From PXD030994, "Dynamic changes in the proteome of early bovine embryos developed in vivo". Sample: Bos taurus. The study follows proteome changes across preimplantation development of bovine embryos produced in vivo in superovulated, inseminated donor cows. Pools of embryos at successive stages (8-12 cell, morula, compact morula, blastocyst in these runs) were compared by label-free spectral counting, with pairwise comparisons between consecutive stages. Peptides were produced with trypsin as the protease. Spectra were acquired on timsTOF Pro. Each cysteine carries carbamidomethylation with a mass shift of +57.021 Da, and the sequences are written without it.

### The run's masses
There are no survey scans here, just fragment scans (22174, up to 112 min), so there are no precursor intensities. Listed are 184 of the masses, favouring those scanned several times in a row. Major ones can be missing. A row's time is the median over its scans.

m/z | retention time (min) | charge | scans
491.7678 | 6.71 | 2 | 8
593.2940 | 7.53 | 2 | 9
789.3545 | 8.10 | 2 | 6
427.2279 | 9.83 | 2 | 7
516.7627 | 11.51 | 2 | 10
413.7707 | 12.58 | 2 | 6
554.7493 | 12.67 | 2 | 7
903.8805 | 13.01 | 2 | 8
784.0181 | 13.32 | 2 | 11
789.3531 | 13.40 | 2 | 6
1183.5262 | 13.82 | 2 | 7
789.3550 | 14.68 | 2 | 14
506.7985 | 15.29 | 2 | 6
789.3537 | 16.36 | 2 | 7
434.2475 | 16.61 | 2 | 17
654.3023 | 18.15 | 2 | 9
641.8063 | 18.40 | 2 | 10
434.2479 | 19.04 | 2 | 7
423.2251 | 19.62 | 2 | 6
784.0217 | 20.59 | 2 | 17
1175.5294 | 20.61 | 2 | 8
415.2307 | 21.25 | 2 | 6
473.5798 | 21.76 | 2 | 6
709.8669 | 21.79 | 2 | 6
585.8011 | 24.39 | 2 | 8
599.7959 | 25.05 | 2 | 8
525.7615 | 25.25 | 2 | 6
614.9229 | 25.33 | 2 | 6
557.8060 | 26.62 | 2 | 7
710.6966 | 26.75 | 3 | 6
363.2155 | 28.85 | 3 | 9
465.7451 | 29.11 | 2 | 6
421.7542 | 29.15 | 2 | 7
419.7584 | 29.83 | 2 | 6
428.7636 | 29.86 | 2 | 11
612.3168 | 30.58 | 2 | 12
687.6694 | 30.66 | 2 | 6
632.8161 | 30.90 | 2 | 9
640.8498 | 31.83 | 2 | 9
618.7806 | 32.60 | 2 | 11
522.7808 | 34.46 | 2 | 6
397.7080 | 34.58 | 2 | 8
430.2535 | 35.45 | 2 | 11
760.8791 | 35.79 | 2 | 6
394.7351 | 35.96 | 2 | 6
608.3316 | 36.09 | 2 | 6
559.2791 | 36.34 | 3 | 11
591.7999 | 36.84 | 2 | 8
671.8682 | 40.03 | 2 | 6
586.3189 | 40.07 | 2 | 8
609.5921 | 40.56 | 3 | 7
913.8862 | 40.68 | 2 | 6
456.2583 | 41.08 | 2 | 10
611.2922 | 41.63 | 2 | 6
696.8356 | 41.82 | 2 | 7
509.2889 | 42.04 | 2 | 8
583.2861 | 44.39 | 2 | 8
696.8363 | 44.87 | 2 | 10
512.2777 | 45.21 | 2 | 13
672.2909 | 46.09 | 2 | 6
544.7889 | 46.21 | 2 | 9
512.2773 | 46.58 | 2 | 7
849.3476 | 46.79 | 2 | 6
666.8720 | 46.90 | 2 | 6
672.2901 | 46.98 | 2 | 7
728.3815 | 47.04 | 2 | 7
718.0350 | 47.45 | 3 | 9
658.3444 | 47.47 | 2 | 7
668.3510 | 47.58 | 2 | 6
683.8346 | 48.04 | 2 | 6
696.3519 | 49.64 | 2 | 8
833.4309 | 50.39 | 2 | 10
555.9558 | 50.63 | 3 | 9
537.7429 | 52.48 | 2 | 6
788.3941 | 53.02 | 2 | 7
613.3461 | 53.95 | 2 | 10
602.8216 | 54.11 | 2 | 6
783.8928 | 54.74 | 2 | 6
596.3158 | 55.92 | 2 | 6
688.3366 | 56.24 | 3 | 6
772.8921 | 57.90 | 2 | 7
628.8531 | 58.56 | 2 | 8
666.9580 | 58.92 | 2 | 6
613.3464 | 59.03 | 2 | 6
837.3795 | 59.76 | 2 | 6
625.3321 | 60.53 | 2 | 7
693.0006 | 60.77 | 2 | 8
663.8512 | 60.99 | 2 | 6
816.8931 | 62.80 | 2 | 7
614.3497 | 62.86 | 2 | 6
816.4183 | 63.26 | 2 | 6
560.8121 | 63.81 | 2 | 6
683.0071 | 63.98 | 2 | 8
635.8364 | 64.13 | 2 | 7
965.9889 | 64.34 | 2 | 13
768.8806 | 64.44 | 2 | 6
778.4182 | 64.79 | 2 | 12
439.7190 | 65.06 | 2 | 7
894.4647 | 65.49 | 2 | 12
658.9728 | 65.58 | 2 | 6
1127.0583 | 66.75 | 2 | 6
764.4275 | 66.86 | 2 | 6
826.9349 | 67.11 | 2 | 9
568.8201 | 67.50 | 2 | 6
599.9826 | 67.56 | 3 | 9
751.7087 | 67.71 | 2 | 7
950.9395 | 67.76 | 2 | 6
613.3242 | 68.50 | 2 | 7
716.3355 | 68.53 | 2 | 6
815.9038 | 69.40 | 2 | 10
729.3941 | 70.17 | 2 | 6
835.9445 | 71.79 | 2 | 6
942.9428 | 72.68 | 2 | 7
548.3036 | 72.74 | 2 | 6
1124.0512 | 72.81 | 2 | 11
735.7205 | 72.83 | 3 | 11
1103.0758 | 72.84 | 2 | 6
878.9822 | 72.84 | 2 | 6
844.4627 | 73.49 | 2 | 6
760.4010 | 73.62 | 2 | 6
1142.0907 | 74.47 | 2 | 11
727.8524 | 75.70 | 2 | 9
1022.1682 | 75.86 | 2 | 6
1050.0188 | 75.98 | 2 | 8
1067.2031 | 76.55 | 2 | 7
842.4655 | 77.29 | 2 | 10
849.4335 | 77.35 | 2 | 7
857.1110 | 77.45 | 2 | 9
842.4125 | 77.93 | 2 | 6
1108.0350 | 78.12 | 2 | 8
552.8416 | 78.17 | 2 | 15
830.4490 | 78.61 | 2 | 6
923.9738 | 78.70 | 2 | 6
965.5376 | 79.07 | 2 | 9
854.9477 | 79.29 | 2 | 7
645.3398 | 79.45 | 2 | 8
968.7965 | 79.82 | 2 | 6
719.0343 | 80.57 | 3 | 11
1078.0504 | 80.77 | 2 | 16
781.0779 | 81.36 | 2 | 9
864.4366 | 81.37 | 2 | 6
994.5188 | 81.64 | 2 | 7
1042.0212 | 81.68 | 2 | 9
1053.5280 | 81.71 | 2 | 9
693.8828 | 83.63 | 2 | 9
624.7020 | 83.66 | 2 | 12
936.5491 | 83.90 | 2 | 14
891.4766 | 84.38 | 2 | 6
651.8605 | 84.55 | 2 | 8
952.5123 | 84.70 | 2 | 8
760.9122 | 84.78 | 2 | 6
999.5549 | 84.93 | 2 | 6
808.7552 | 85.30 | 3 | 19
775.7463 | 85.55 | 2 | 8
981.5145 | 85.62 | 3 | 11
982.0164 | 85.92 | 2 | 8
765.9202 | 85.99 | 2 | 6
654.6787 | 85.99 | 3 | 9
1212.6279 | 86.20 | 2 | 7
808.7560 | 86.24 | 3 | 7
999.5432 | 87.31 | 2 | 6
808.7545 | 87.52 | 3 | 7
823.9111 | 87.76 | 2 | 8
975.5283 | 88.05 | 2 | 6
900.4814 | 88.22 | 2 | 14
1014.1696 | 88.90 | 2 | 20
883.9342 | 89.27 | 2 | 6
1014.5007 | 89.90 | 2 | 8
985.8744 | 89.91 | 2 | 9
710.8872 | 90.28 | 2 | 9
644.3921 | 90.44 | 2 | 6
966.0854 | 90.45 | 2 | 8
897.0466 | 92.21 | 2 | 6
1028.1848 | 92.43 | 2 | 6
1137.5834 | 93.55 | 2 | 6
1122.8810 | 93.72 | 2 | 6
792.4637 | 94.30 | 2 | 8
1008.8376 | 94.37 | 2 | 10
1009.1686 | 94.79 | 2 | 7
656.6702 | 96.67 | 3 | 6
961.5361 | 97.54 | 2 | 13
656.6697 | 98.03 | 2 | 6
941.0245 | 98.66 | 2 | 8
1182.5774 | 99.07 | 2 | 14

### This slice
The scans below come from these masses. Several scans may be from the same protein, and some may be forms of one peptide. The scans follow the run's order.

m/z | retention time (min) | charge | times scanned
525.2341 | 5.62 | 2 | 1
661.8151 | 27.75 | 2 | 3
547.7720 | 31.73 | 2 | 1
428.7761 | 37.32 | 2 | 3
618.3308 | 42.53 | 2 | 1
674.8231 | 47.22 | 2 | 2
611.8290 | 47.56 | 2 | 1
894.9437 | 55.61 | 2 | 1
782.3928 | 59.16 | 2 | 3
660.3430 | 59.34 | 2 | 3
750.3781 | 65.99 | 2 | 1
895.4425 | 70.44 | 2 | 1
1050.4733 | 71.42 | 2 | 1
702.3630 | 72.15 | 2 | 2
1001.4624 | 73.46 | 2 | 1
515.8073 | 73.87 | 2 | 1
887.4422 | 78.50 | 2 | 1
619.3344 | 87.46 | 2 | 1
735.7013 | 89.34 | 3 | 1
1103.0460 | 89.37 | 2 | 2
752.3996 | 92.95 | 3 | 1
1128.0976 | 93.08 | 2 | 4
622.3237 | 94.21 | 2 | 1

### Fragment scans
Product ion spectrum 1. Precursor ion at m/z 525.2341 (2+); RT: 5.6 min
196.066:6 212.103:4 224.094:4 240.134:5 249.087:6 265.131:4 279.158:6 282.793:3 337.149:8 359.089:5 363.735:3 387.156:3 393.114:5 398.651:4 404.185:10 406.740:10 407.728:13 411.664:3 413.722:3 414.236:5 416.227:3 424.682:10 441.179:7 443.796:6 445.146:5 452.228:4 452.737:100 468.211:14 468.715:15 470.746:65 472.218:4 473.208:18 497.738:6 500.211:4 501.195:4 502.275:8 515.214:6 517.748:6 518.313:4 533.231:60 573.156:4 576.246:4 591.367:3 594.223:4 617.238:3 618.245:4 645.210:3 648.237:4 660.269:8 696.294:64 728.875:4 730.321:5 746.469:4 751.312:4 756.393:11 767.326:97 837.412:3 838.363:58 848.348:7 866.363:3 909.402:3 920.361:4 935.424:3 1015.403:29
Candidates:
1. NPAAYENDR	99%
Protein: Cytochrome b-c1 complex subunit 8 (UQCRQ, P13271)
Labelled peaks:
196.066 6 none
212.103 4 b2+
224.094 4 none
240.134 5 int(PAA)
249.087 6 none
265.131 4 b3-H2O+
279.158 6 none
282.793 3 none
337.149 8 b4-NH3+
359.089 5 none
363.735 3 none
387.156 3 y3-NH3+
393.114 5 none
398.651 4 none
404.185 10 y3+
406.740 10 none
407.728 13 none
411.664 3 none
413.722 3 none
414.236 5 none
416.227 3 none
424.682 10 none
441.179 7 none
443.796 6 none
445.146 5 none
452.228 4 none
452.737 100 none
468.211 14 y8++
468.715 15 y8++ iso1
470.746 65 none
472.218 4 none
473.208 18 none
497.738 6 none
500.211 4 b5-NH3+
501.195 4 none
502.275 8 none
515.214 6 y4-H2O+
517.748 6 none
518.313 4 none
533.231 60 y4+
573.156 4 none
576.246 4 none
591.367 3 none
594.223 4 none
617.238 3 none
618.245 4 none
645.210 3 none
648.237 4 none
660.269 8 none
696.294 64 y5+
728.875 4 none
730.321 5 none
746.469 4 none
751.312 4 none
756.393 11 none
767.326 97 y6+
837.412 3 none
838.363 58 y7+
848.348 7 none
866.363 3 none
909.402 3 none
920.361 4 none
935.424 3 y8+
1015.403 29 none

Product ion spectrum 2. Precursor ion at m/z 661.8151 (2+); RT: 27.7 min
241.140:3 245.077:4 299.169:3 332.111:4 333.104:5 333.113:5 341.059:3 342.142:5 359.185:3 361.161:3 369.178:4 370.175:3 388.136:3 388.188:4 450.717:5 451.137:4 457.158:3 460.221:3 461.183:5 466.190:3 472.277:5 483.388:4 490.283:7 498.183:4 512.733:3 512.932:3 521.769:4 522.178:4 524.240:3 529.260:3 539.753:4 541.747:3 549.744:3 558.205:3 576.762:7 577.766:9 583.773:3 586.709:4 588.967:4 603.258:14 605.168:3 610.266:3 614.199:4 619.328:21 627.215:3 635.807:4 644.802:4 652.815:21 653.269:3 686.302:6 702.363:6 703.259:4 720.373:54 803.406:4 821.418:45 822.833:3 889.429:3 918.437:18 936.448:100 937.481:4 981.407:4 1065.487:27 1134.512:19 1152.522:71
Candidates:
1. GLSEDTTEETLK	99%
Protein: Nucleolin (NCL, E1B8K6)
Labelled peaks:
241.140 3 none
245.077 4 int(ED)
299.169 3 none
332.111 4 none
333.104 5 none
333.113 5 none
341.059 3 none
342.142 5 none
359.185 3 none
361.161 3 none
369.178 4 b4-H2O+
370.175 3 none
388.136 3 none
388.188 4 none
450.717 5 none
451.137 4 none
457.158 3 none
460.221 3 none
461.183 5 int(TTEE)
466.190 3 none
472.277 5 y4-H2O+
483.388 4 none
490.283 7 y4+
498.183 4 none
512.733 3 none
512.932 3 none
521.769 4 none
522.178 4 none
524.240 3 y9-H2O++
529.260 3 none
539.753 4 none
541.747 3 none
549.744 3 none
558.205 3 none
576.762 7 y10++
577.766 9 none
583.773 3 none
586.709 4 none
588.967 4 none
603.258 14 b6+
605.168 3 none
610.266 3 none
614.199 4 none
619.328 21 y5+
627.215 3 none
635.807 4 none
644.802 4 none
652.815 21 p-H2O++
653.269 3 none
686.302 6 b7-H2O+
702.363 6 y6-H2O+
703.259 4 none
720.373 54 y6+
803.406 4 y7-H2O+
821.418 45 y7+
822.833 3 none
889.429 3 none
918.437 18 y8-H2O+
936.448 100 y8+
937.481 4 none
981.407 4 none
1065.487 27 y9+
1134.512 19 y10-H2O+
1152.522 71 y10+

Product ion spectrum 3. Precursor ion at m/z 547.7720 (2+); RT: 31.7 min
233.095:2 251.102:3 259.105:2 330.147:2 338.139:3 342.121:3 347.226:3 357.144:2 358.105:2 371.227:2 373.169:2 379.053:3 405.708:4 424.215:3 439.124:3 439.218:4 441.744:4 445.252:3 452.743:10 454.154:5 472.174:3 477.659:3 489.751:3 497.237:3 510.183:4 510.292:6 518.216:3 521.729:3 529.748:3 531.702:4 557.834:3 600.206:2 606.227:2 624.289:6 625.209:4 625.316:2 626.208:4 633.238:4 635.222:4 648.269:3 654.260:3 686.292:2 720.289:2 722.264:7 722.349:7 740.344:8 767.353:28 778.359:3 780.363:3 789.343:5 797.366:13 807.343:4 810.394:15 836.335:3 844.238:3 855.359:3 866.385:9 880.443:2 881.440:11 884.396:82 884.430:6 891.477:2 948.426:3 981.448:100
Candidates:
1. LPSGDDYSLK	99%
Protein: Protein SGT1 homolog (SUGT1, Q2KIK0)
Labelled peaks:
233.095 2 none
251.102 3 int(YS)
259.105 2 none
330.147 2 none
338.139 3 none
342.121 3 none
347.226 3 y3+
357.144 2 none
358.105 2 none
371.227 2 none
373.169 2 none
379.053 3 none
405.708 4 none
424.215 3 none
439.124 3 none
439.218 4 none
441.744 4 none
445.252 3 none
452.743 10 none
454.154 5 none
472.174 3 none
477.659 3 none
489.751 3 none
497.237 3 none
510.183 4 none
510.292 6 y4+
518.216 3 none
521.729 3 none
529.748 3 none
531.702 4 none
557.834 3 none
600.206 2 none
606.227 2 none
624.289 6 none
625.209 4 none
625.316 2 y5+
626.208 4 none
633.238 4 none
635.222 4 none
648.269 3 none
654.260 3 none
686.292 2 none
720.289 2 none
722.264 7 none
722.349 7 none
740.344 8 y6+
767.353 28 none
778.359 3 none
780.363 3 none
789.343 5 none
797.366 13 y7+
807.343 4 none
810.394 15 none
836.335 3 none
844.238 3 none
855.359 3 none
866.385 9 y8-H2O+
880.443 2 none
881.440 11 none
884.396 82 y8+
884.430 6 none
891.477 2 none
948.426 3 b9+
981.448 100 y9+

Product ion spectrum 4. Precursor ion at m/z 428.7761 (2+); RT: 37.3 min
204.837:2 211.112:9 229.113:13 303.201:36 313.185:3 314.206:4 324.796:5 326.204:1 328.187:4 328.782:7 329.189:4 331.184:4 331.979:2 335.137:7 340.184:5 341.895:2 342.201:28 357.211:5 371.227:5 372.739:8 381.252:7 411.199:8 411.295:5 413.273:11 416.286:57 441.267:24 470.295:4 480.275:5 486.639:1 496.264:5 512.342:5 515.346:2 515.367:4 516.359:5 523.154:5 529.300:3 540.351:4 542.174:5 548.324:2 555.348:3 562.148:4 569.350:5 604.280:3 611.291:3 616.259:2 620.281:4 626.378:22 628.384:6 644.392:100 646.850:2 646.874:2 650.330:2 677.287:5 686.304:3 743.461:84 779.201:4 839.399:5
Candidates:
1. IVEVLVGK	99%
Protein: Parkinson disease protein 7 homolog (PARK7, Q5E946)
Labelled peaks:
204.837 2 none
211.112 9 none
229.113 13 none
303.201 36 y3+
313.185 3 none
314.206 4 a3+
324.796 5 none
326.204 1 none
328.187 4 int(VEV)
328.782 7 none
329.189 4 none
331.184 4 none
331.979 2 none
335.137 7 none
340.184 5 none
341.895 2 none
342.201 28 b3+
357.211 5 none
371.227 5 none
372.739 8 none
381.252 7 none
411.199 8 none
411.295 5 none
413.273 11 a4+
416.286 57 y4+
441.267 24 b4+
470.295 4 none
480.275 5 none
486.639 1 none
496.264 5 none
512.342 5 none
515.346 2 y5+
515.367 4 none
516.359 5 none
523.154 5 none
529.300 3 none
540.351 4 none
542.174 5 none
548.324 2 none
555.348 3 none
562.148 4 none
569.350 5 none
604.280 3 none
611.291 3 none
616.259 2 none
620.281 4 none
626.378 22 y6-H2O+
628.384 6 none
644.392 100 y6+
646.850 2 none
646.874 2 none
650.330 2 none
677.287 5 none
686.304 3 none
743.461 84 y7+
779.201 4 none
839.399 5 none

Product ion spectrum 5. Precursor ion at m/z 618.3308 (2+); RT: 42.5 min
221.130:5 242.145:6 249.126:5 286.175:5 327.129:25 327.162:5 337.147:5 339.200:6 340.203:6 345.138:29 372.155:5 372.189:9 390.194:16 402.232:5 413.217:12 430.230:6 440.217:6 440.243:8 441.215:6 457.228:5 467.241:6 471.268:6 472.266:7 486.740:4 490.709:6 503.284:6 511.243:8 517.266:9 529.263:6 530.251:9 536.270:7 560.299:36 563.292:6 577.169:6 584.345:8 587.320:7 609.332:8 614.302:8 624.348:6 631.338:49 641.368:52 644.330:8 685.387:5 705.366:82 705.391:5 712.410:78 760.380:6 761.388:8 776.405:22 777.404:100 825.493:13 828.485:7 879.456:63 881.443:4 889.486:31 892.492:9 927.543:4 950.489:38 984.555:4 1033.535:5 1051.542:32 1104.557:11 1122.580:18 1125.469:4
Candidates:
1. LATATFAGIENK	99%
Protein: Solute carrier family 25 member 12 (SLC25A12, A0AAA9SCC8)
Labelled peaks:
221.130 5 none
242.145 6 none
249.126 5 none
286.175 5 b3+
327.129 25 none
327.162 5 none
337.147 5 none
339.200 6 b4-H2O+
340.203 6 none
345.138 29 none
372.155 5 none
372.189 9 y3-H2O+
390.194 16 y3+
402.232 5 none
413.217 12 none
430.230 6 none
440.217 6 none
440.243 8 b5-H2O+
441.215 6 none
457.228 5 none
467.241 6 y9-NH3++
471.268 6 none
472.266 7 none
486.740 4 none
490.709 6 none
503.284 6 y4+
511.243 8 none
517.266 9 y10-H2O++
529.263 6 none
530.251 9 none
536.270 7 none
560.299 36 y5+
563.292 6 none
577.169 6 none
584.345 8 none
587.320 7 b6-H2O+
609.332 8 p-H2O++
614.302 8 none
624.348 6 none
631.338 49 y6+
641.368 52 none
644.330 8 none
685.387 5 none
705.366 82 none
705.391 5 none
712.410 78 none
760.380 6 none
761.388 8 y7-NH3+
776.405 22 none
777.404 100 none
825.493 13 none
828.485 7 none
879.456 63 y8+
881.443 4 none
889.486 31 none
892.492 9 none
927.543 4 none
950.489 38 y9+
984.555 4 none
1033.535 5 y10-H2O+
1051.542 32 y10+
1104.557 11 y11-H2O+
1122.580 18 y11+
1125.469 4 none

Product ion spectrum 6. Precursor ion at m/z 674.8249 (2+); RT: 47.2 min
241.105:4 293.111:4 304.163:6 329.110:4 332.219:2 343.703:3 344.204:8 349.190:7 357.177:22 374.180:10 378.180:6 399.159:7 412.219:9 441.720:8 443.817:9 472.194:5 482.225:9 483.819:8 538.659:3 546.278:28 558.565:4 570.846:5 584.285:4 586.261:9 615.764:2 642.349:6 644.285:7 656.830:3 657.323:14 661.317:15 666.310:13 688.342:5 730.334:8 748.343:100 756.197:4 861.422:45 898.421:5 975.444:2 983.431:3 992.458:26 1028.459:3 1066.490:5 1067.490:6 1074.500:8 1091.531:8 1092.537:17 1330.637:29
Candidates:
1. QEVMISDLEER	99%
Protein: Myosin-10 (MYH10, Q27991)
Labelled peaks:
241.105 4 none
293.111 4 none
304.163 6 y2+
329.110 4 none
332.219 2 none
343.703 3 none
344.204 8 none
349.190 7 none
357.177 22 b3+
374.180 10 none
378.180 6 none
399.159 7 none
412.219 9 none
441.720 8 none
443.817 9 none
472.194 5 none
482.225 9 none
483.819 8 none
538.659 3 none
546.278 28 y4+
558.565 4 none
570.846 5 none
584.285 4 b5-NH3+
586.261 9 none
615.764 2 none
642.349 6 none
644.285 7 y5-NH3+
656.830 3 none
657.323 14 none
661.317 15 y5+
666.310 13 p-NH3++
688.342 5 b6+
730.334 8 y6-H2O+
748.343 100 y6+
756.197 4 none
861.422 45 y7+
898.421 5 b8-H2O+
975.444 2 y8-NH3+
983.431 3 none
992.458 26 y8+
1028.459 3 b9-NH3+
1066.490 5 none
1067.490 6 none
1074.500 8 y9-NH3+
1091.531 8 y9+
1092.537 17 none
1330.637 29 none

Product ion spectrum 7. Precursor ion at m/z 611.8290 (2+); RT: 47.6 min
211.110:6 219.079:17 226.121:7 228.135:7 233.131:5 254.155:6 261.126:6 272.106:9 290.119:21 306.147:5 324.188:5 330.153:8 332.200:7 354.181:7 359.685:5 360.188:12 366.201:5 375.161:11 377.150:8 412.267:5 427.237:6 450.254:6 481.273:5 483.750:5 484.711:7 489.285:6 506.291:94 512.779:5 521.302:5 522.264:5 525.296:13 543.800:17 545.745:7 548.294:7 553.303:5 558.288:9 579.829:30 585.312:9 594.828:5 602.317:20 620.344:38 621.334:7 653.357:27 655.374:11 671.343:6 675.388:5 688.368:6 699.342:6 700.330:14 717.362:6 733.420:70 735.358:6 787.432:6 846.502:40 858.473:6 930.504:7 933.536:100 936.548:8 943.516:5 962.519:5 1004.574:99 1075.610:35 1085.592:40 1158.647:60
Candidates:
1. M[Oxidation]AASLLNPYVK	99%
Protein: ATP synthase peripheral stalk subunit OSCP, mitochondrial (ATP5PO, P13621)
Labelled peaks:
211.110 6 none
219.079 17 b2+
226.121 7 none
228.135 7 int(LN)
233.131 5 none
254.155 6 none
261.126 6 none
272.106 9 b3-H2O+
290.119 21 b3+
306.147 5 none
324.188 5 none
330.153 8 none
332.200 7 none
354.181 7 none
359.685 5 none
360.188 12 int(PYV)
366.201 5 none
375.161 11 none
377.150 8 b4+
412.267 5 none
427.237 6 none
450.254 6 none
481.273 5 none
483.750 5 none
484.711 7 none
489.285 6 none
506.291 94 y4+
512.779 5 none
521.302 5 none
522.264 5 none
525.296 13 none
543.800 17 none
545.745 7 none
548.294 7 none
553.303 5 none
558.288 9 none
579.829 30 p-CH4SO++
585.312 9 b6-H2O+
594.828 5 none
602.317 20 none
620.344 38 y5+
621.334 7 none
653.357 27 b7-CH4SO+
655.374 11 none
671.343 6 none
675.388 5 none
688.368 6 none
699.342 6 b7-H2O+
700.330 14 b7-NH3+
717.362 6 b7+
733.420 70 y6+
735.358 6 none
787.432 6 none
846.502 40 y7+
858.473 6 none
930.504 7 none
933.536 100 y8+
936.548 8 none
943.516 5 none
962.519 5 none
1004.574 99 y9+
1075.610 35 y10+
1085.592 40 none
1158.647 60 none

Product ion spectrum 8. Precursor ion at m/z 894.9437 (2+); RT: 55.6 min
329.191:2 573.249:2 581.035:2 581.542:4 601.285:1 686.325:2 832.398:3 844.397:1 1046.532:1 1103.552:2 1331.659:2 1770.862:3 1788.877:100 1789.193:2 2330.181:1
Candidates:
1. KVDDDLGTIENLEEAK	90%
Protein: Myosin-10 (MYH10, Q27991)
Labelled peaks:
329.191 2 none
573.249 2 b5+
581.035 2 none
581.542 4 none
601.285 1 none
686.325 2 b6+
832.398 3 y7+
844.397 1 b8+
1046.532 1 y9+
1103.552 2 y10+
1331.659 2 y12+
1770.862 3 none
1788.877 100 p+
1789.193 2 none
2330.181 1 none

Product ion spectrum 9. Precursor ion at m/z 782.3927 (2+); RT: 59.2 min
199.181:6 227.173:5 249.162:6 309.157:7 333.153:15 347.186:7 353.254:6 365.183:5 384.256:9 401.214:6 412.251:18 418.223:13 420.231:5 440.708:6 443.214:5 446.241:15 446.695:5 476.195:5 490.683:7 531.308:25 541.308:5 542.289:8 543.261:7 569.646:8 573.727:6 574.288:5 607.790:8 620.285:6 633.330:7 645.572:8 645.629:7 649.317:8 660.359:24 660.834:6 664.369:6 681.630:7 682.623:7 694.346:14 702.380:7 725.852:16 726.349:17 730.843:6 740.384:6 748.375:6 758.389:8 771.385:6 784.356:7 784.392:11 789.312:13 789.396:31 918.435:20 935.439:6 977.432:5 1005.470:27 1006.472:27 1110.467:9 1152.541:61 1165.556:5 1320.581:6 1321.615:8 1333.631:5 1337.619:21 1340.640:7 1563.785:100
Candidates:
1. LLGQFSEEELAAEK	99%
Protein: Biliverdin reductase A (BLVRA, A0AAA9T1Q1)
Labelled peaks:
199.181 6 a2+
227.173 5 b2+
249.162 6 none
309.157 7 none
333.153 15 int(GQF)
347.186 7 y3+
353.254 6 none
365.183 5 none
384.256 9 a4+
401.214 6 none
412.251 18 b4+
418.223 13 y4+
420.231 5 none
440.708 6 none
443.214 5 int(EELA)
446.241 15 int(LGQF)
446.695 5 none
476.195 5 none
490.683 7 none
531.308 25 y5+
541.308 5 b5-H2O+
542.289 8 b5-NH3+
543.261 7 none
569.646 8 none
573.727 6 none
574.288 5 none
607.790 8 none
620.285 6 none
633.330 7 none
645.572 8 none
645.629 7 none
649.317 8 none
660.359 24 y6+
660.834 6 none
664.369 6 none
681.630 7 none
682.623 7 none
694.346 14 none
702.380 7 none
725.852 16 y13++
726.349 17 y13++ iso1
730.843 6 none
740.384 6 none
748.375 6 none
758.389 8 none
771.385 6 y7-H2O+
784.356 7 none
784.392 11 none
789.312 13 none
789.396 31 y7+
918.435 20 y8+
935.439 6 none
977.432 5 none
1005.470 27 y9+
1006.472 27 y9+ iso1
1110.467 9 none
1152.541 61 y10+
1165.556 5 none
1320.581 6 y12-NH3+
1321.615 8 none
1333.631 5 none
1337.619 21 y12+
1340.640 7 none
1563.785 100 p+

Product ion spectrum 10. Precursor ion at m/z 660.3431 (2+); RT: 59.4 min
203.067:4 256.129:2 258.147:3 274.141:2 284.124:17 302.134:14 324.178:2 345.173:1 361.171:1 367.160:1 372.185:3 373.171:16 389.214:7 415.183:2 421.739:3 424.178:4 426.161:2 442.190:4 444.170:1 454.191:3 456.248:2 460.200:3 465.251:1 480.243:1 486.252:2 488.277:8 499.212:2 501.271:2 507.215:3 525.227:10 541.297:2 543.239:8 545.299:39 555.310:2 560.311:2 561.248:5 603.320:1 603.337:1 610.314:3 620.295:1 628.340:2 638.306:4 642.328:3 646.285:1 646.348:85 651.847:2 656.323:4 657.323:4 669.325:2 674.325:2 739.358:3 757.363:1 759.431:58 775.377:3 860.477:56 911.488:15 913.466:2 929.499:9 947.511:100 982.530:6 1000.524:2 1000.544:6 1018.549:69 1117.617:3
Candidates:
1. DSVASTITGVVDR	99%
Protein: Perilipin-2 (PLIN2, Q9TUM6)
Labelled peaks:
203.067 4 b2+
256.129 2 none
258.147 3 none
274.141 2 a3+
284.124 17 b3-H2O+
302.134 14 b3+
324.178 2 none
345.173 1 a4+
361.171 1 none
367.160 1 none
372.185 3 y3-NH3+
373.171 16 b4+
389.214 7 y3+
415.183 2 none
421.739 3 y8-H2O++
424.178 4 none
426.161 2 none
442.190 4 b5-H2O+
444.170 1 none
454.191 3 none
456.248 2 none
460.200 3 b5+
465.251 1 y9-H2O++
480.243 1 none
486.252 2 none
488.277 8 y4+
499.212 2 none
501.271 2 y10-NH3++
507.215 3 none
525.227 10 none
541.297 2 none
543.239 8 b6-H2O+
545.299 39 y5+
555.310 2 none
560.311 2 none
561.248 5 b6+
603.320 1 none
603.337 1 none
610.314 3 none
620.295 1 none
628.340 2 y6-H2O+
638.306 4 none
642.328 3 none
646.285 1 none
646.348 85 y6+
651.847 2 none
656.323 4 b7-H2O+
657.323 4 none
669.325 2 none
674.325 2 b7+
739.358 3 none
757.363 1 b8-H2O+
759.431 58 y7+
775.377 3 b8+
860.477 56 y8+
911.488 15 none
913.466 2 b10-H2O+
929.499 9 y9-H2O+
947.511 100 y9+
982.530 6 none
1000.524 2 none
1000.544 6 y10-H2O+
1018.549 69 y10+
1117.617 3 y11+

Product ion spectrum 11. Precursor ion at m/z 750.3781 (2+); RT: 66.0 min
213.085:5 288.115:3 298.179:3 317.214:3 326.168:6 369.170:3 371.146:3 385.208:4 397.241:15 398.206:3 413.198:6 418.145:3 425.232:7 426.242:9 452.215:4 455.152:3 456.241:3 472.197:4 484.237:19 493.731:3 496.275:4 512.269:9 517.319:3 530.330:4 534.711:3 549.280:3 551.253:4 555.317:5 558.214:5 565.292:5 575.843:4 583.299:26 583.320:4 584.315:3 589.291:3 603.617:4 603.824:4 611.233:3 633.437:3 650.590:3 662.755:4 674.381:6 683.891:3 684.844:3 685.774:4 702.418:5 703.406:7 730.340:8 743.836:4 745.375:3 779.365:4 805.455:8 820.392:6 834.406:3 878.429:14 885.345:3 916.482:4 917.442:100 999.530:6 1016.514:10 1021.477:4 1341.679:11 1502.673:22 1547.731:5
Candidates:
1. ASPDLVPVGDWTSR	90%
Protein: AP-2 complex subunit alpha-2 (AP2A2, Q0VCK5)
Labelled peaks:
213.085 5 none
288.115 3 none
298.179 3 none
317.214 3 none
326.168 6 int(PDL)
369.170 3 none
371.146 3 none
385.208 4 none
397.241 15 none
398.206 3 none
413.198 6 int(SPDL)
418.145 3 none
425.232 7 none
426.242 9 none
452.215 4 none
455.152 3 none
456.241 3 a5+
472.197 4 none
484.237 19 b5+
493.731 3 none
496.275 4 none
512.269 9 none
517.319 3 none
530.330 4 none
534.711 3 none
549.280 3 y4+
551.253 4 none
555.317 5 none
558.214 5 none
565.292 5 y10++
575.843 4 none
583.299 26 b6+
583.320 4 none
584.315 3 none
589.291 3 none
603.617 4 none
603.824 4 none
611.233 3 none
633.437 3 none
650.590 3 none
662.755 4 none
674.381 6 none
683.891 3 none
684.844 3 none
685.774 4 none
702.418 5 none
703.406 7 none
730.340 8 none
743.836 4 none
745.375 3 none
779.365 4 none
805.455 8 none
820.392 6 y7+
834.406 3 none
878.429 14 none
885.345 3 none
916.482 4 none
917.442 100 y8+
999.530 6 none
1016.514 10 y9+
1021.477 4 none
1341.679 11 y12+
1502.673 22 none
1547.731 5 none

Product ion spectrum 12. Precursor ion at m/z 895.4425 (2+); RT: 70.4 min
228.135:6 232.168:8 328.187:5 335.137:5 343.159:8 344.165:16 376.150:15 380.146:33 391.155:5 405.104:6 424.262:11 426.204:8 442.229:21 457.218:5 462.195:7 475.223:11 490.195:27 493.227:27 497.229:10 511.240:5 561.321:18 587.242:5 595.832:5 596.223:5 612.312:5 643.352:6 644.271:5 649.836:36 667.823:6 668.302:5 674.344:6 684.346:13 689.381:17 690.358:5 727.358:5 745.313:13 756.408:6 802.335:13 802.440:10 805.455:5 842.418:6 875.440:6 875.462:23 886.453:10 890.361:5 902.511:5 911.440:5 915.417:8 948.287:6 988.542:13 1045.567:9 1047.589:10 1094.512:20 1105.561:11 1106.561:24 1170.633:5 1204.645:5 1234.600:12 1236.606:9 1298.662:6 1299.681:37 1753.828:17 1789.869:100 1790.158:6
Candidates:
1. LDM[Oxidation]NPGTGIWQSIDVK	99%
Protein: Growth/differentiation factor 8 (MSTN, O18836)
Labelled peaks:
228.135 6 none
232.168 8 none
328.187 5 int(IDV)
335.137 5 none
343.159 8 none
344.165 16 none
376.150 15 b3+
380.146 33 none
391.155 5 none
405.104 6 none
424.262 11 none
426.204 8 none
442.229 21 none
457.218 5 none
462.195 7 none
475.223 11 none
490.195 27 b4+
493.227 27 none
497.229 10 none
511.240 5 none
561.321 18 y5+
587.242 5 b5+
595.832 5 none
596.223 5 none
612.312 5 int(PGTGIW)
643.352 6 none
644.271 5 b6+
649.836 36 none
667.823 6 none
668.302 5 none
674.344 6 none
684.346 13 none
689.381 17 y6+
690.358 5 none
727.358 5 none
745.313 13 b7+
756.408 6 none
802.335 13 b8+
802.440 10 none
805.455 5 none
842.418 6 none
875.440 6 none
875.462 23 y7+
886.453 10 none
890.361 5 none
902.511 5 none
911.440 5 none
915.417 8 b9+
948.287 6 none
988.542 13 y8+
1045.567 9 y9+
1047.589 10 none
1094.512 20 none
1105.561 11 none
1106.561 24 none
1170.633 5 none
1204.645 5 none
1234.600 12 none
1236.606 9 none
1298.662 6 none
1299.681 37 none
1753.828 17 none
1789.869 100 p+
1790.158 6 none

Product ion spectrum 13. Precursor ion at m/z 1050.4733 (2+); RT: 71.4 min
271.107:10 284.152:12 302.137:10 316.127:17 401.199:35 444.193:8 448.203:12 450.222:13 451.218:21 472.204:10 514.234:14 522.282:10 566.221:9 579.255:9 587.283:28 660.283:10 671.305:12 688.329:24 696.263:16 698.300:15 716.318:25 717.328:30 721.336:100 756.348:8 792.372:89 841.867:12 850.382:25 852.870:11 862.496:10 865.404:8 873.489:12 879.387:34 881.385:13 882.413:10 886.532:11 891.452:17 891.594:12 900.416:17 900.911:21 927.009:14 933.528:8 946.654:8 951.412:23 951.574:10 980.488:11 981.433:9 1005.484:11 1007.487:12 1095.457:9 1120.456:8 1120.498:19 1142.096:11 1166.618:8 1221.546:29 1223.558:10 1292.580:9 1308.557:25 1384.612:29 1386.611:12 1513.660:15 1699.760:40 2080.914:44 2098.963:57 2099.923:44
Candidates:
1. DSVVWEYTDNVAGDVDSTK	99%
Protein: RNA uridylyltransferase (TUT7, A0A3Q1MQL4)
Labelled peaks:
271.107 10 none
284.152 12 none
302.137 10 b3+
316.127 17 int(WE)
401.199 35 b4+
444.193 8 none
448.203 12 none
450.222 13 y4+
451.218 21 none
472.204 10 none
514.234 14 none
522.282 10 none
566.221 9 none
579.255 9 none
587.283 28 b5+
660.283 10 none
671.305 12 none
688.329 24 a6+
696.263 16 none
698.300 15 b6-H2O+
716.318 25 b6+
717.328 30 none
721.336 100 y7+
756.348 8 none
792.372 89 y8+
841.867 12 y15-NH3++
850.382 25 y15++
852.870 11 none
862.496 10 none
865.404 8 none
873.489 12 none
879.387 34 b7+
881.385 13 none
882.413 10 none
886.532 11 none
891.452 17 y9+
891.594 12 none
900.416 17 none
900.911 21 none
927.009 14 none
933.528 8 none
946.654 8 none
951.412 23 none
951.574 10 none
980.488 11 none
981.433 9 none
1005.484 11 y10+
1007.487 12 none
1095.457 9 b9+
1120.456 8 none
1120.498 19 y11+
1142.096 11 none
1166.618 8 none
1221.546 29 y12+
1223.558 10 none
1292.580 9 none
1308.557 25 b11+
1384.612 29 y13+
1386.611 12 none
1513.660 15 y14+
1699.760 40 y15+
2080.914 44 none
2098.963 57 none
2099.923 44 none

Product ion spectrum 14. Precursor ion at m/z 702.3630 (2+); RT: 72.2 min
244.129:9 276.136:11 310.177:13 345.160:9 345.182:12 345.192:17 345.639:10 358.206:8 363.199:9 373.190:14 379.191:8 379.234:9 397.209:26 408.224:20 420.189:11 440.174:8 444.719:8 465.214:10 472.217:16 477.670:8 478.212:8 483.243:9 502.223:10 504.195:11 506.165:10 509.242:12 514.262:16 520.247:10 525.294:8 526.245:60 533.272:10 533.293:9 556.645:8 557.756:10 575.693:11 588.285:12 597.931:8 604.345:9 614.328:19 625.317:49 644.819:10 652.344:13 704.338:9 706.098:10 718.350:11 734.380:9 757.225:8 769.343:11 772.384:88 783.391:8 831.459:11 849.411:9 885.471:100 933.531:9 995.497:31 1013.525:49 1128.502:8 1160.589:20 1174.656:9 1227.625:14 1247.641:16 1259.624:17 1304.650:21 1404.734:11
Candidates:
1. VGSFQLFVESYK	99%
Protein: Phosphatidylinositol 4-kinase type 2 (PI4K2A, A6QLN5)
Labelled peaks:
244.129 9 b3+
276.136 11 int(FQ)
310.177 13 y2+
345.160 9 none
345.182 12 none
345.192 17 none
345.639 10 none
358.206 8 none
363.199 9 none
373.190 14 b4-H2O+
379.191 8 y3-H2O+
379.234 9 none
397.209 26 y3+
408.224 20 none
420.189 11 int(GSFQ)
440.174 8 none
444.719 8 none
465.214 10 none
472.217 16 none
477.670 8 none
478.212 8 none
483.243 9 none
502.223 10 b5-NH3+
504.195 11 none
506.165 10 none
509.242 12 none
514.262 16 none
520.247 10 none
525.294 8 none
526.245 60 y4+
533.272 10 none
533.293 9 none
556.645 8 none
557.756 10 none
575.693 11 none
588.285 12 none
597.931 8 none
604.345 9 none
614.328 19 b6-H2O+
625.317 49 y5+
644.819 10 none
652.344 13 none
704.338 9 none
706.098 10 none
718.350 11 none
734.380 9 none
757.225 8 none
769.343 11 none
772.384 88 y6+
783.391 8 none
831.459 11 none
849.411 9 none
885.471 100 y7+
933.531 9 none
995.497 31 none
1013.525 49 y8+
1128.502 8 none
1160.589 20 y9+
1174.656 9 none
1227.625 14 none
1247.641 16 y10+
1259.624 17 none
1304.650 21 y11+
1404.734 11 none

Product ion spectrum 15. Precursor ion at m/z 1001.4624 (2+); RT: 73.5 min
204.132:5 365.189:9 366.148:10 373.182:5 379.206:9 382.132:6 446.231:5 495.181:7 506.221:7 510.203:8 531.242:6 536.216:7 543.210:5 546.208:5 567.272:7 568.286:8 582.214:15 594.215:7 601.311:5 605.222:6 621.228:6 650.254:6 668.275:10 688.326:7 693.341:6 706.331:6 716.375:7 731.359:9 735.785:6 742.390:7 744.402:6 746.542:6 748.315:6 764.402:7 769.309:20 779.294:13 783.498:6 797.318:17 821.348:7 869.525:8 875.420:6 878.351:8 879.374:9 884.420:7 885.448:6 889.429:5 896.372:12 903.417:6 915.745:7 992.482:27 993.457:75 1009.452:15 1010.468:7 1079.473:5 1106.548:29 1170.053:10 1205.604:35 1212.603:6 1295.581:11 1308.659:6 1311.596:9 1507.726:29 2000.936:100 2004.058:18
Candidates:
1. SFMESGGTVLSTNWSDVGK	99%
Protein: Protein SGT1 homolog (SUGT1, Q2KIK0)
Labelled peaks:
204.132 5 y2+
365.189 9 none
366.148 10 b3+
373.182 5 none
379.206 9 none
382.132 6 none
446.231 5 none
495.181 7 b4+
506.221 7 none
510.203 8 none
531.242 6 none
536.216 7 none
543.210 5 none
546.208 5 none
567.272 7 none
568.286 8 none
582.214 15 b5+
594.215 7 none
601.311 5 none
605.222 6 none
621.228 6 b6-H2O+
650.254 6 none
668.275 10 none
688.326 7 none
693.341 6 none
706.331 6 none
716.375 7 none
731.359 9 none
735.785 6 none
742.390 7 none
744.402 6 none
746.542 6 none
748.315 6 none
764.402 7 none
769.309 20 a8+
779.294 13 b8-H2O+
783.498 6 none
797.318 17 b8+
821.348 7 none
869.525 8 none
875.420 6 y17-H2O++
878.351 8 b9-H2O+
879.374 9 none
884.420 7 y17++
885.448 6 none
889.429 5 none
896.372 12 b9+
903.417 6 none
915.745 7 none
992.482 27 none
993.457 75 y9+
1009.452 15 b10+
1010.468 7 none
1079.473 5 none
1106.548 29 y10+
1170.053 10 none
1205.604 35 y11+
1212.603 6 none
1295.581 11 none
1308.659 6 none
1311.596 9 b13+
1507.726 29 y15+
2000.936 100 none
2004.058 18 none

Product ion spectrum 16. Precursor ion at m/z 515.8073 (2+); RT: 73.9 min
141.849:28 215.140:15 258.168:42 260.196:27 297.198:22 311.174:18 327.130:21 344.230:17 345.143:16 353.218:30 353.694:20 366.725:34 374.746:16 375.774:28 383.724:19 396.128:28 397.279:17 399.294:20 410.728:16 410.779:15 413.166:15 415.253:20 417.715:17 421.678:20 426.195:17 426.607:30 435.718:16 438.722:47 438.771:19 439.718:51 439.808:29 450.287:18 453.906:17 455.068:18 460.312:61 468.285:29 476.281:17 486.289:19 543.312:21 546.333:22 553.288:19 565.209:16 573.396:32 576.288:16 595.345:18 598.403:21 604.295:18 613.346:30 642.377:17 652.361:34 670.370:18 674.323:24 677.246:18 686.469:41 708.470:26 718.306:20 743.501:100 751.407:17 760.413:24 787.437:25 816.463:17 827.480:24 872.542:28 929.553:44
Candidates:
1. TGEGILSLLK	99%
Protein: Dol-P-Man:Man(5)GlcNAc(2)-PP-Dol alpha-1,3-mannosyltransferase (ALG3, F6QW25)
Labelled peaks:
141.849 28 none
215.140 15 none
258.168 42 none
260.196 27 y2+
297.198 22 none
311.174 18 none
327.130 21 b4-H2O+
344.230 17 none
345.143 16 b4+
353.218 30 none
353.694 20 none
366.725 34 none
374.746 16 none
375.774 28 none
383.724 19 none
396.128 28 none
397.279 17 none
399.294 20 none
410.728 16 none
410.779 15 none
413.166 15 none
415.253 20 none
417.715 17 none
421.678 20 none
426.195 17 none
426.607 30 none
435.718 16 none
438.722 47 none
438.771 19 none
439.718 51 none
439.808 29 none
450.287 18 none
453.906 17 none
455.068 18 none
460.312 61 y4+
468.285 29 none
476.281 17 none
486.289 19 none
543.312 21 none
546.333 22 none
553.288 19 none
565.209 16 none
573.396 32 y5+
576.288 16 none
595.345 18 none
598.403 21 none
604.295 18 none
613.346 30 none
642.377 17 none
652.361 34 none
670.370 18 none
674.323 24 none
677.246 18 none
686.469 41 none
708.470 26 none
718.306 20 none
743.501 100 y7+
751.407 17 none
760.413 24 none
787.437 25 none
816.463 17 none
827.480 24 none
872.542 28 y8+
929.553 44 none

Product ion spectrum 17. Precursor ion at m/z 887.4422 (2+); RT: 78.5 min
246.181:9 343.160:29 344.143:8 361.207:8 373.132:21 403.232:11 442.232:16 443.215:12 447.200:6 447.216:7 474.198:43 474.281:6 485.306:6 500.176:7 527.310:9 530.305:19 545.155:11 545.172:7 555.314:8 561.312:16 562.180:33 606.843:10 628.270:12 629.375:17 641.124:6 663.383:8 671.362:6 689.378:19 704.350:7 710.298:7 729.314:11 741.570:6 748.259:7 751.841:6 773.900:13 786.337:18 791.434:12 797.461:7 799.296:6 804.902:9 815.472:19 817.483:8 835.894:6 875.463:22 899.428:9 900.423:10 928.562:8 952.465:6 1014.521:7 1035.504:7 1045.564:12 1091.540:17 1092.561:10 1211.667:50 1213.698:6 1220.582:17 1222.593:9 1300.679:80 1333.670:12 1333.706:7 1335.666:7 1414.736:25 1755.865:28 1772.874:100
Compared with scan 12, the neutral mass is about 16.00 Da lighter. Recurring here: scan 12's y5+, y6+, y7+ and y9+. Moved by the same mass: scan 12's b4+ to 474.198, b6+ to 628.270, b7+ to 729.314, b8+ to 786.337, b9+ to 899.428.
Candidates:
1. LDMNPGTGIWQSIDVK	99%
Protein: Growth/differentiation factor 8 (MSTN, O18836)
Labelled peaks:
246.181 9 y2+
343.160 29 none
344.143 8 none
361.207 8 y3+
373.132 21 none
403.232 11 none
442.232 16 none
443.215 12 none
447.200 6 none
447.216 7 none
474.198 43 b4+
474.281 6 y4+
485.306 6 none
500.176 7 none
527.310 9 none
530.305 19 none
545.155 11 none
545.172 7 none
555.314 8 none
561.312 16 y5+
562.180 33 none
606.843 10 none
628.270 12 b6+
629.375 17 none
641.124 6 none
663.383 8 none
671.362 6 y6-H2O+
689.378 19 y6+
704.350 7 none
710.298 7 none
729.314 11 b7+
741.570 6 none
748.259 7 none
751.841 6 none
773.900 13 none
786.337 18 b8+
791.434 12 none
797.461 7 none
799.296 6 none
804.902 9 none
815.472 19 none
817.483 8 none
835.894 6 none
875.463 22 y7+
899.428 9 b9+
900.423 10 none
928.562 8 none
952.465 6 none
1014.521 7 none
1035.504 7 none
1045.564 12 y9+
1091.540 17 none
1092.561 10 none
1211.667 50 none
1213.698 6 none
1220.582 17 none
1222.593 9 none
1300.679 80 y12+
1333.670 12 none
1333.706 7 none
1335.666 7 none
1414.736 25 y13+
1755.865 28 none
1772.874 100 none

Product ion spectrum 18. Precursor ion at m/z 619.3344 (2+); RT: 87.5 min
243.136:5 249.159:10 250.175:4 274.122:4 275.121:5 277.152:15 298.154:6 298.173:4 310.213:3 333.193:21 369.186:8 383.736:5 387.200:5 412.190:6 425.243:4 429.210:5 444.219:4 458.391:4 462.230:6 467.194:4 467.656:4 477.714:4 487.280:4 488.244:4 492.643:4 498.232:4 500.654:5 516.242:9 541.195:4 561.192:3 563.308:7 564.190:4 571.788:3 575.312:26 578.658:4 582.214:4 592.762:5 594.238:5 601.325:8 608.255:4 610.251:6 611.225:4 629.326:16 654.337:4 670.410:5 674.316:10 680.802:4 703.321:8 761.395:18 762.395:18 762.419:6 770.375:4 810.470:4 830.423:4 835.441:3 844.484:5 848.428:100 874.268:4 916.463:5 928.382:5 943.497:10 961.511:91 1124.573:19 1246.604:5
Candidates:
1. LYLSWLEWK	99%
Protein: Perilipin-2 (PLIN2, Q9TUM6)
Labelled peaks:
243.136 5 none
249.159 10 a2+
250.175 4 none
274.122 4 none
275.121 5 none
277.152 15 b2+
298.154 6 none
298.173 4 none
310.213 3 none
333.193 21 y2+
369.186 8 none
383.736 5 none
387.200 5 int(LSW)
412.190 6 none
425.243 4 none
429.210 5 int(WLE)
444.219 4 y3-H2O+
458.391 4 none
462.230 6 y3+
467.194 4 none
467.656 4 none
477.714 4 none
487.280 4 none
488.244 4 none
492.643 4 none
498.232 4 none
500.654 5 none
516.242 9 int(SWLE)
541.195 4 none
561.192 3 none
563.308 7 none
564.190 4 none
571.788 3 none
575.312 26 y4+
578.658 4 none
582.214 4 none
592.762 5 none
594.238 5 none
601.325 8 none
608.255 4 none
610.251 6 none
611.225 4 none
629.326 16 none
654.337 4 none
670.410 5 none
674.316 10 none
680.802 4 none
703.321 8 none
761.395 18 y5+
762.395 18 none
762.419 6 none
770.375 4 none
810.470 4 none
830.423 4 y6-H2O+
835.441 3 none
844.484 5 none
848.428 100 y6+
874.268 4 none
916.463 5 none
928.382 5 none
943.497 10 y7-H2O+
961.511 91 y7+
1124.573 19 y8+
1246.604 5 none

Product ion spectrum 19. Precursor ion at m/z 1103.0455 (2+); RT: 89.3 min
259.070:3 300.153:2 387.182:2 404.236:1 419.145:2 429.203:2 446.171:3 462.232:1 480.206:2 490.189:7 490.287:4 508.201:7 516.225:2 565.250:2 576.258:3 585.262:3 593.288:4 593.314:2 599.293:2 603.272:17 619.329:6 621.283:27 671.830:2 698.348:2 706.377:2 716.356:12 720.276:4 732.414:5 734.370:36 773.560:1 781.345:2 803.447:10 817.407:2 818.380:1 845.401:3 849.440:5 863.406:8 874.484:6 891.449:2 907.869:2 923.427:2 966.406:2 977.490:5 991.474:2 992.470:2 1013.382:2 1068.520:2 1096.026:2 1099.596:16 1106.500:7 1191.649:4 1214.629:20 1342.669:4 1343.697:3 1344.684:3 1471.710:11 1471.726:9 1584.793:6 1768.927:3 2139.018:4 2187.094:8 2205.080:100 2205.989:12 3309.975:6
Candidates:
1. SFSDALIEQDPQAALEELTK	99%
Protein: Protein SGT1 homolog (SUGT1, Q2KIK0)
Labelled peaks:
259.070 3 none
300.153 2 int(DAL)
387.182 2 none
404.236 1 none
419.145 2 none
429.203 2 none
446.171 3 none
462.232 1 none
480.206 2 a5+
490.189 7 b5-H2O+
490.287 4 y4+
508.201 7 b5+
516.225 2 none
565.250 2 none
576.258 3 none
585.262 3 none
593.288 4 a6+
593.314 2 none
599.293 2 y11-NH3++
603.272 17 b6-H2O+
619.329 6 y5+
621.283 27 b6+
671.830 2 none
698.348 2 none
706.377 2 a7+
716.356 12 b7-H2O+
720.276 4 none
732.414 5 y6+
734.370 36 b7+
773.560 1 none
781.345 2 none
803.447 10 y7+
817.407 2 none
818.380 1 none
845.401 3 b8-H2O+
849.440 5 y15++
863.406 8 b8+
874.484 6 y8+
891.449 2 none
907.869 2 none
923.427 2 none
966.406 2 none
977.490 5 y18-NH3++
991.474 2 b9+
992.470 2 b9+ iso1
1013.382 2 none
1068.520 2 none
1096.026 2 none
1099.596 16 y10+
1106.500 7 b10+
1191.649 4 none
1214.629 20 y11+
1342.669 4 y12+
1343.697 3 none
1344.684 3 none
1471.710 11 none
1471.726 9 y13+
1584.793 6 y14+
1768.927 3 y16+
2139.018 4 none
2187.094 8 none
2205.080 100 p+
2205.989 12 none
3309.975 6 none

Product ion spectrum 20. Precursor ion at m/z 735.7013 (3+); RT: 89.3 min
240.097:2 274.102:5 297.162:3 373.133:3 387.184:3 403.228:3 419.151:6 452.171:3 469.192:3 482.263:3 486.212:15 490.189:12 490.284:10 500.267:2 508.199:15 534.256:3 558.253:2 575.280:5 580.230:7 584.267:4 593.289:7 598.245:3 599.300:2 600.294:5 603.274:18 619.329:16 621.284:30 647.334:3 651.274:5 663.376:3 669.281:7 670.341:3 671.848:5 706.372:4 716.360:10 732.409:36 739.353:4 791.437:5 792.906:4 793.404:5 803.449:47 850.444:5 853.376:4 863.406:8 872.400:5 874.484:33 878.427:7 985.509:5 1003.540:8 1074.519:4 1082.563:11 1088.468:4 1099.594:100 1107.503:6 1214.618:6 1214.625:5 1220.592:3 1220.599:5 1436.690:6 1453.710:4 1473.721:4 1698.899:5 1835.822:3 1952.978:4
The same neutral mass as scan 19, in a different charge state and at about the same time. Shared peaks include that scan's b8+, y4+, y5+, y6+, y7+, y8+, y10+ and y11+.
Candidates:
1. SFSDALIEQDPQAALEELTK	99%
Protein: Protein SGT1 homolog (SUGT1, Q2KIK0)
Labelled peaks:
240.097 2 none
274.102 5 int(SDA)
297.162 3 none
373.133 3 int(EQD)
387.184 3 int(SDAL)
403.228 3 none
419.151 6 b4-H2O+
452.171 3 none
469.192 3 none
482.263 3 none
486.212 15 none
490.189 12 b5-H2O+
490.284 10 y4+
500.267 2 none
508.199 15 b5+
534.256 3 none
558.253 2 none
575.280 5 none
580.230 7 none
584.267 4 none
593.289 7 a6+
598.245 3 none
599.300 2 y11-NH3++
600.294 5 none
603.274 18 b6-H2O+
619.329 16 y5+
621.284 30 b6+
647.334 3 none
651.274 5 none
663.376 3 none
669.281 7 none
670.341 3 none
671.848 5 y12++
706.372 4 none
716.360 10 b7-H2O+
732.409 36 y6+
739.353 4 none
791.437 5 none
792.906 4 y14++
793.404 5 y14++ iso1
803.449 47 y7+
850.444 5 none
853.376 4 none
863.406 8 b8+
872.400 5 none
874.484 33 y8+
878.427 7 none
985.509 5 y9-NH3+
1003.540 8 none
1074.519 4 none
1082.563 11 y10-NH3+
1088.468 4 none
1099.594 100 y10+
1107.503 6 none
1214.618 6 none
1214.625 5 y11+
1220.592 3 none
1220.599 5 none
1436.690 6 none
1453.710 4 y13-H2O+
1473.721 4 none
1698.899 5 none
1835.822 3 none
1952.978 4 y18-H2O+

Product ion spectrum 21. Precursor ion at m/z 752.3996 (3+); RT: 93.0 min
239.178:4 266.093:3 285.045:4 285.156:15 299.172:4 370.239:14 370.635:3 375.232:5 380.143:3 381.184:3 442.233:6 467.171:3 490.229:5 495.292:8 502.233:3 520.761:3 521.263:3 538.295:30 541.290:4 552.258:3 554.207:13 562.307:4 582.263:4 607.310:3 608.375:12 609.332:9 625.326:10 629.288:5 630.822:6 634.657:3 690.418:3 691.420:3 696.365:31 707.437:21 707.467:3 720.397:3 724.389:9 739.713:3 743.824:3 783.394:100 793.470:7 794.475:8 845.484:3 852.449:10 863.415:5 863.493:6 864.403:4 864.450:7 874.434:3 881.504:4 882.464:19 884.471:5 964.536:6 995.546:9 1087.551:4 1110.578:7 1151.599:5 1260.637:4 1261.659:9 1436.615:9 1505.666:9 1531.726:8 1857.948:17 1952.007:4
Candidates:
1. VANLPLVSSTYDLVSSAYISR	99%
Protein: Perilipin-2 (PLIN2, Q9TUM6)
Labelled peaks:
239.178 4 none
266.093 3 none
285.045 4 none
285.156 15 b3+
299.172 4 int(ANL)
370.239 14 none
370.635 3 none
375.232 5 y3+
380.143 3 int(TYD)
381.184 3 none
442.233 6 none
467.171 3 none
490.229 5 none
495.292 8 b5+
502.233 3 none
520.761 3 none
521.263 3 y4-NH3+
538.295 30 y4+
541.290 4 none
552.258 3 none
554.207 13 none
562.307 4 none
582.263 4 none
607.310 3 none
608.375 12 b6+
609.332 9 y5+
625.326 10 none
629.288 5 none
630.822 6 none
634.657 3 none
690.418 3 b7-NH3+
691.420 3 none
696.365 31 y6+
707.437 21 b7+
707.467 3 none
720.397 3 none
724.389 9 none
739.713 3 none
743.824 3 none
783.394 100 y7+
793.470 7 none
794.475 8 b8+
845.484 3 none
852.449 10 none
863.415 5 none
863.493 6 b9-H2O+
864.403 4 none
864.450 7 y8-H2O+
874.434 3 none
881.504 4 b9+
882.464 19 y8+
884.471 5 none
964.536 6 b10-H2O+
995.546 9 y9+
1087.551 4 none
1110.578 7 y10+
1151.599 5 none
1260.637 4 b12+
1261.659 9 none
1436.615 9 none
1505.666 9 none
1531.726 8 y14-NH3+
1857.948 17 y17+
1952.007 4 none

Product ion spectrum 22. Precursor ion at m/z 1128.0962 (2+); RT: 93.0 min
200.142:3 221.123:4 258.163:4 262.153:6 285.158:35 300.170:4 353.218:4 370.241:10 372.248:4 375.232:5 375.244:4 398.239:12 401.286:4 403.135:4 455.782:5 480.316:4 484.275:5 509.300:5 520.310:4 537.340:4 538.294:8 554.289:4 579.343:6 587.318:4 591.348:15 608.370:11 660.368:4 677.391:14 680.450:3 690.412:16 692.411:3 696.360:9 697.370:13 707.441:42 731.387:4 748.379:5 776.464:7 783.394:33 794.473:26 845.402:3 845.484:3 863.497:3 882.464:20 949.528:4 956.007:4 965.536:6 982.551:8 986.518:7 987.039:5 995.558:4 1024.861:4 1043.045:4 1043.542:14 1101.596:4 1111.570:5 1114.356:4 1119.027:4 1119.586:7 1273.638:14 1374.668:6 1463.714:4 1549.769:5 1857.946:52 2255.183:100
Same neutral mass as scan 21, at another charge and at about the same time. Recurring here: scan 21's b8+, y3+, y4+, y6+, y7+, y8+, y9+ and y17+.
Candidates:
1. VANLPLVSSTYDLVSSAYISR	99%
Protein: Perilipin-2 (PLIN2, Q9TUM6)
Labelled peaks:
200.142 3 none
221.123 4 none
258.163 4 none
262.153 6 y2+
285.158 35 b3+
300.170 4 none
353.218 4 none
370.241 10 a4+
372.248 4 none
375.232 5 y3+
375.244 4 none
398.239 12 b4+
401.286 4 none
403.135 4 none
455.782 5 none
480.316 4 none
484.275 5 int(PLVSS)
509.300 5 none
520.310 4 none
537.340 4 none
538.294 8 y4+
554.289 4 none
579.343 6 none
587.318 4 none
591.348 15 b6-NH3+
608.370 11 b6+
660.368 4 none
677.391 14 none
680.450 3 none
690.412 16 b7-NH3+
692.411 3 none
696.360 9 y6+
697.370 13 none
707.441 42 b7+
731.387 4 none
748.379 5 none
776.464 7 b8-H2O+
783.394 33 y7+
794.473 26 b8+
845.402 3 none
845.484 3 none
863.497 3 b9-H2O+
882.464 20 y8+
949.528 4 none
956.007 4 none
965.536 6 b10-NH3+
982.551 8 b10+
986.518 7 none
987.039 5 none
995.558 4 y9+
1024.861 4 none
1043.045 4 y19++
1043.542 14 none
1101.596 4 none
1111.570 5 none
1114.356 4 none
1119.027 4 none
1119.586 7 p-NH3++
1273.638 14 y11+
1374.668 6 y12+
1463.714 4 none
1549.769 5 none
1857.946 52 y17+
2255.183 100 p+

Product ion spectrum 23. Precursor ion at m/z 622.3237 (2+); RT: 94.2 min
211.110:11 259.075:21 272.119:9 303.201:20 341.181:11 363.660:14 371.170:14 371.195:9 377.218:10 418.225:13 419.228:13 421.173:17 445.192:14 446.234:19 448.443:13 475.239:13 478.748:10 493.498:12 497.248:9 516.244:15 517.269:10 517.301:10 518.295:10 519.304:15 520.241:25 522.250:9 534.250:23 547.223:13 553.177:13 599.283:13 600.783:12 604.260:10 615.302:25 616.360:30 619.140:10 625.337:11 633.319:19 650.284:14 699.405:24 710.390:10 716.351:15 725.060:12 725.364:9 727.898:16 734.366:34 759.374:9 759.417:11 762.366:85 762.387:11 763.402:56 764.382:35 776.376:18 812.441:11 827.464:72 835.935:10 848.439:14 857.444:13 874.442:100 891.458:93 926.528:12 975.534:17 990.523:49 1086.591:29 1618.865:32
Candidates: no confident match
A peptide near this m/z would explain some peaks: LGFSEVELVQM[Oxidation]VVDGVK, 3+, precursor 622.33. Ions: y3+ 303.201, y5+ 517.301, b7+ 762.366, y7+ 763.402, y8+ 891.458, y9+ 990.523

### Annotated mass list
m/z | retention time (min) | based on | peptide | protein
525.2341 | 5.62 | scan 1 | NPAAYENDR | UQCRQ
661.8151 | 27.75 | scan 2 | GLSEDTTEETLK | NCL
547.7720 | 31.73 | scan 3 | LPSGDDYSLK | SUGT1
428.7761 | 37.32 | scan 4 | IVEVLVGK | PARK7
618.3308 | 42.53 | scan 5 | LATATFAGIENK | SLC25A12
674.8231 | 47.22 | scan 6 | QEVMISDLEER | MYH10
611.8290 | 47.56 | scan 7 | M[Oxidation]AASLLNPYVK | ATP5PO
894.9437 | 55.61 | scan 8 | KVDDDLGTIENLEEAK | MYH10
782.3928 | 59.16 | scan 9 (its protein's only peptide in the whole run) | LLGQFSEEELAAEK | BLVRA (rests on one peptide)
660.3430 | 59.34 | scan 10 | DSVASTITGVVDR | PLIN2
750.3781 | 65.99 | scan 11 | ASPDLVPVGDWTSR | AP2A2
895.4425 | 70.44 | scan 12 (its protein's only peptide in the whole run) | LDM[Oxidation]NPGTGIWQSIDVK | MSTN (rests on one peptide)
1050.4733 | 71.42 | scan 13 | DSVVWEYTDNVAGDVDSTK | TUT7
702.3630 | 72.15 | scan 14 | VGSFQLFVESYK | PI4K2A
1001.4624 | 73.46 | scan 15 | SFMESGGTVLSTNWSDVGK | SUGT1
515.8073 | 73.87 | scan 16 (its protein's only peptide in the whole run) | TGEGILSLLK | ALG3 (rests on one peptide)
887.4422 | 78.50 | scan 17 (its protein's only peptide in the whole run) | LDMNPGTGIWQSIDVK | MSTN (rests on one peptide)
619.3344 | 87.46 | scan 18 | LYLSWLEWK | PLIN2
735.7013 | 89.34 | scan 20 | SFSDALIEQDPQAALEELTK | SUGT1
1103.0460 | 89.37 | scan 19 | SFSDALIEQDPQAALEELTK | SUGT1
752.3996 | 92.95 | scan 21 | VANLPLVSSTYDLVSSAYISR | PLIN2
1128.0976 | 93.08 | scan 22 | VANLPLVSSTYDLVSSAYISR | PLIN2
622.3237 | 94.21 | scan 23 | unknown | -

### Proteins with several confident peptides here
- Scans 3, 15, 19 and 20: 3 peptides of Protein SGT1 homolog (SUGT1, Q2KIK0). These scans cover residues 18-37, 185-194 and 304-322 of its 338 residues.
- Scans 6 and 8: 2 peptides of Myosin-10 (MYH10, Q27991). These scans cover residues 1032-1042 and 1379-1394 of its 1976 residues.
- Scans 10, 18, 21 and 22: 3 peptides of Perilipin-2 (PLIN2, Q9TUM6). These scans cover residues 16-36, 128-140 and 281-289 of its 450 residues.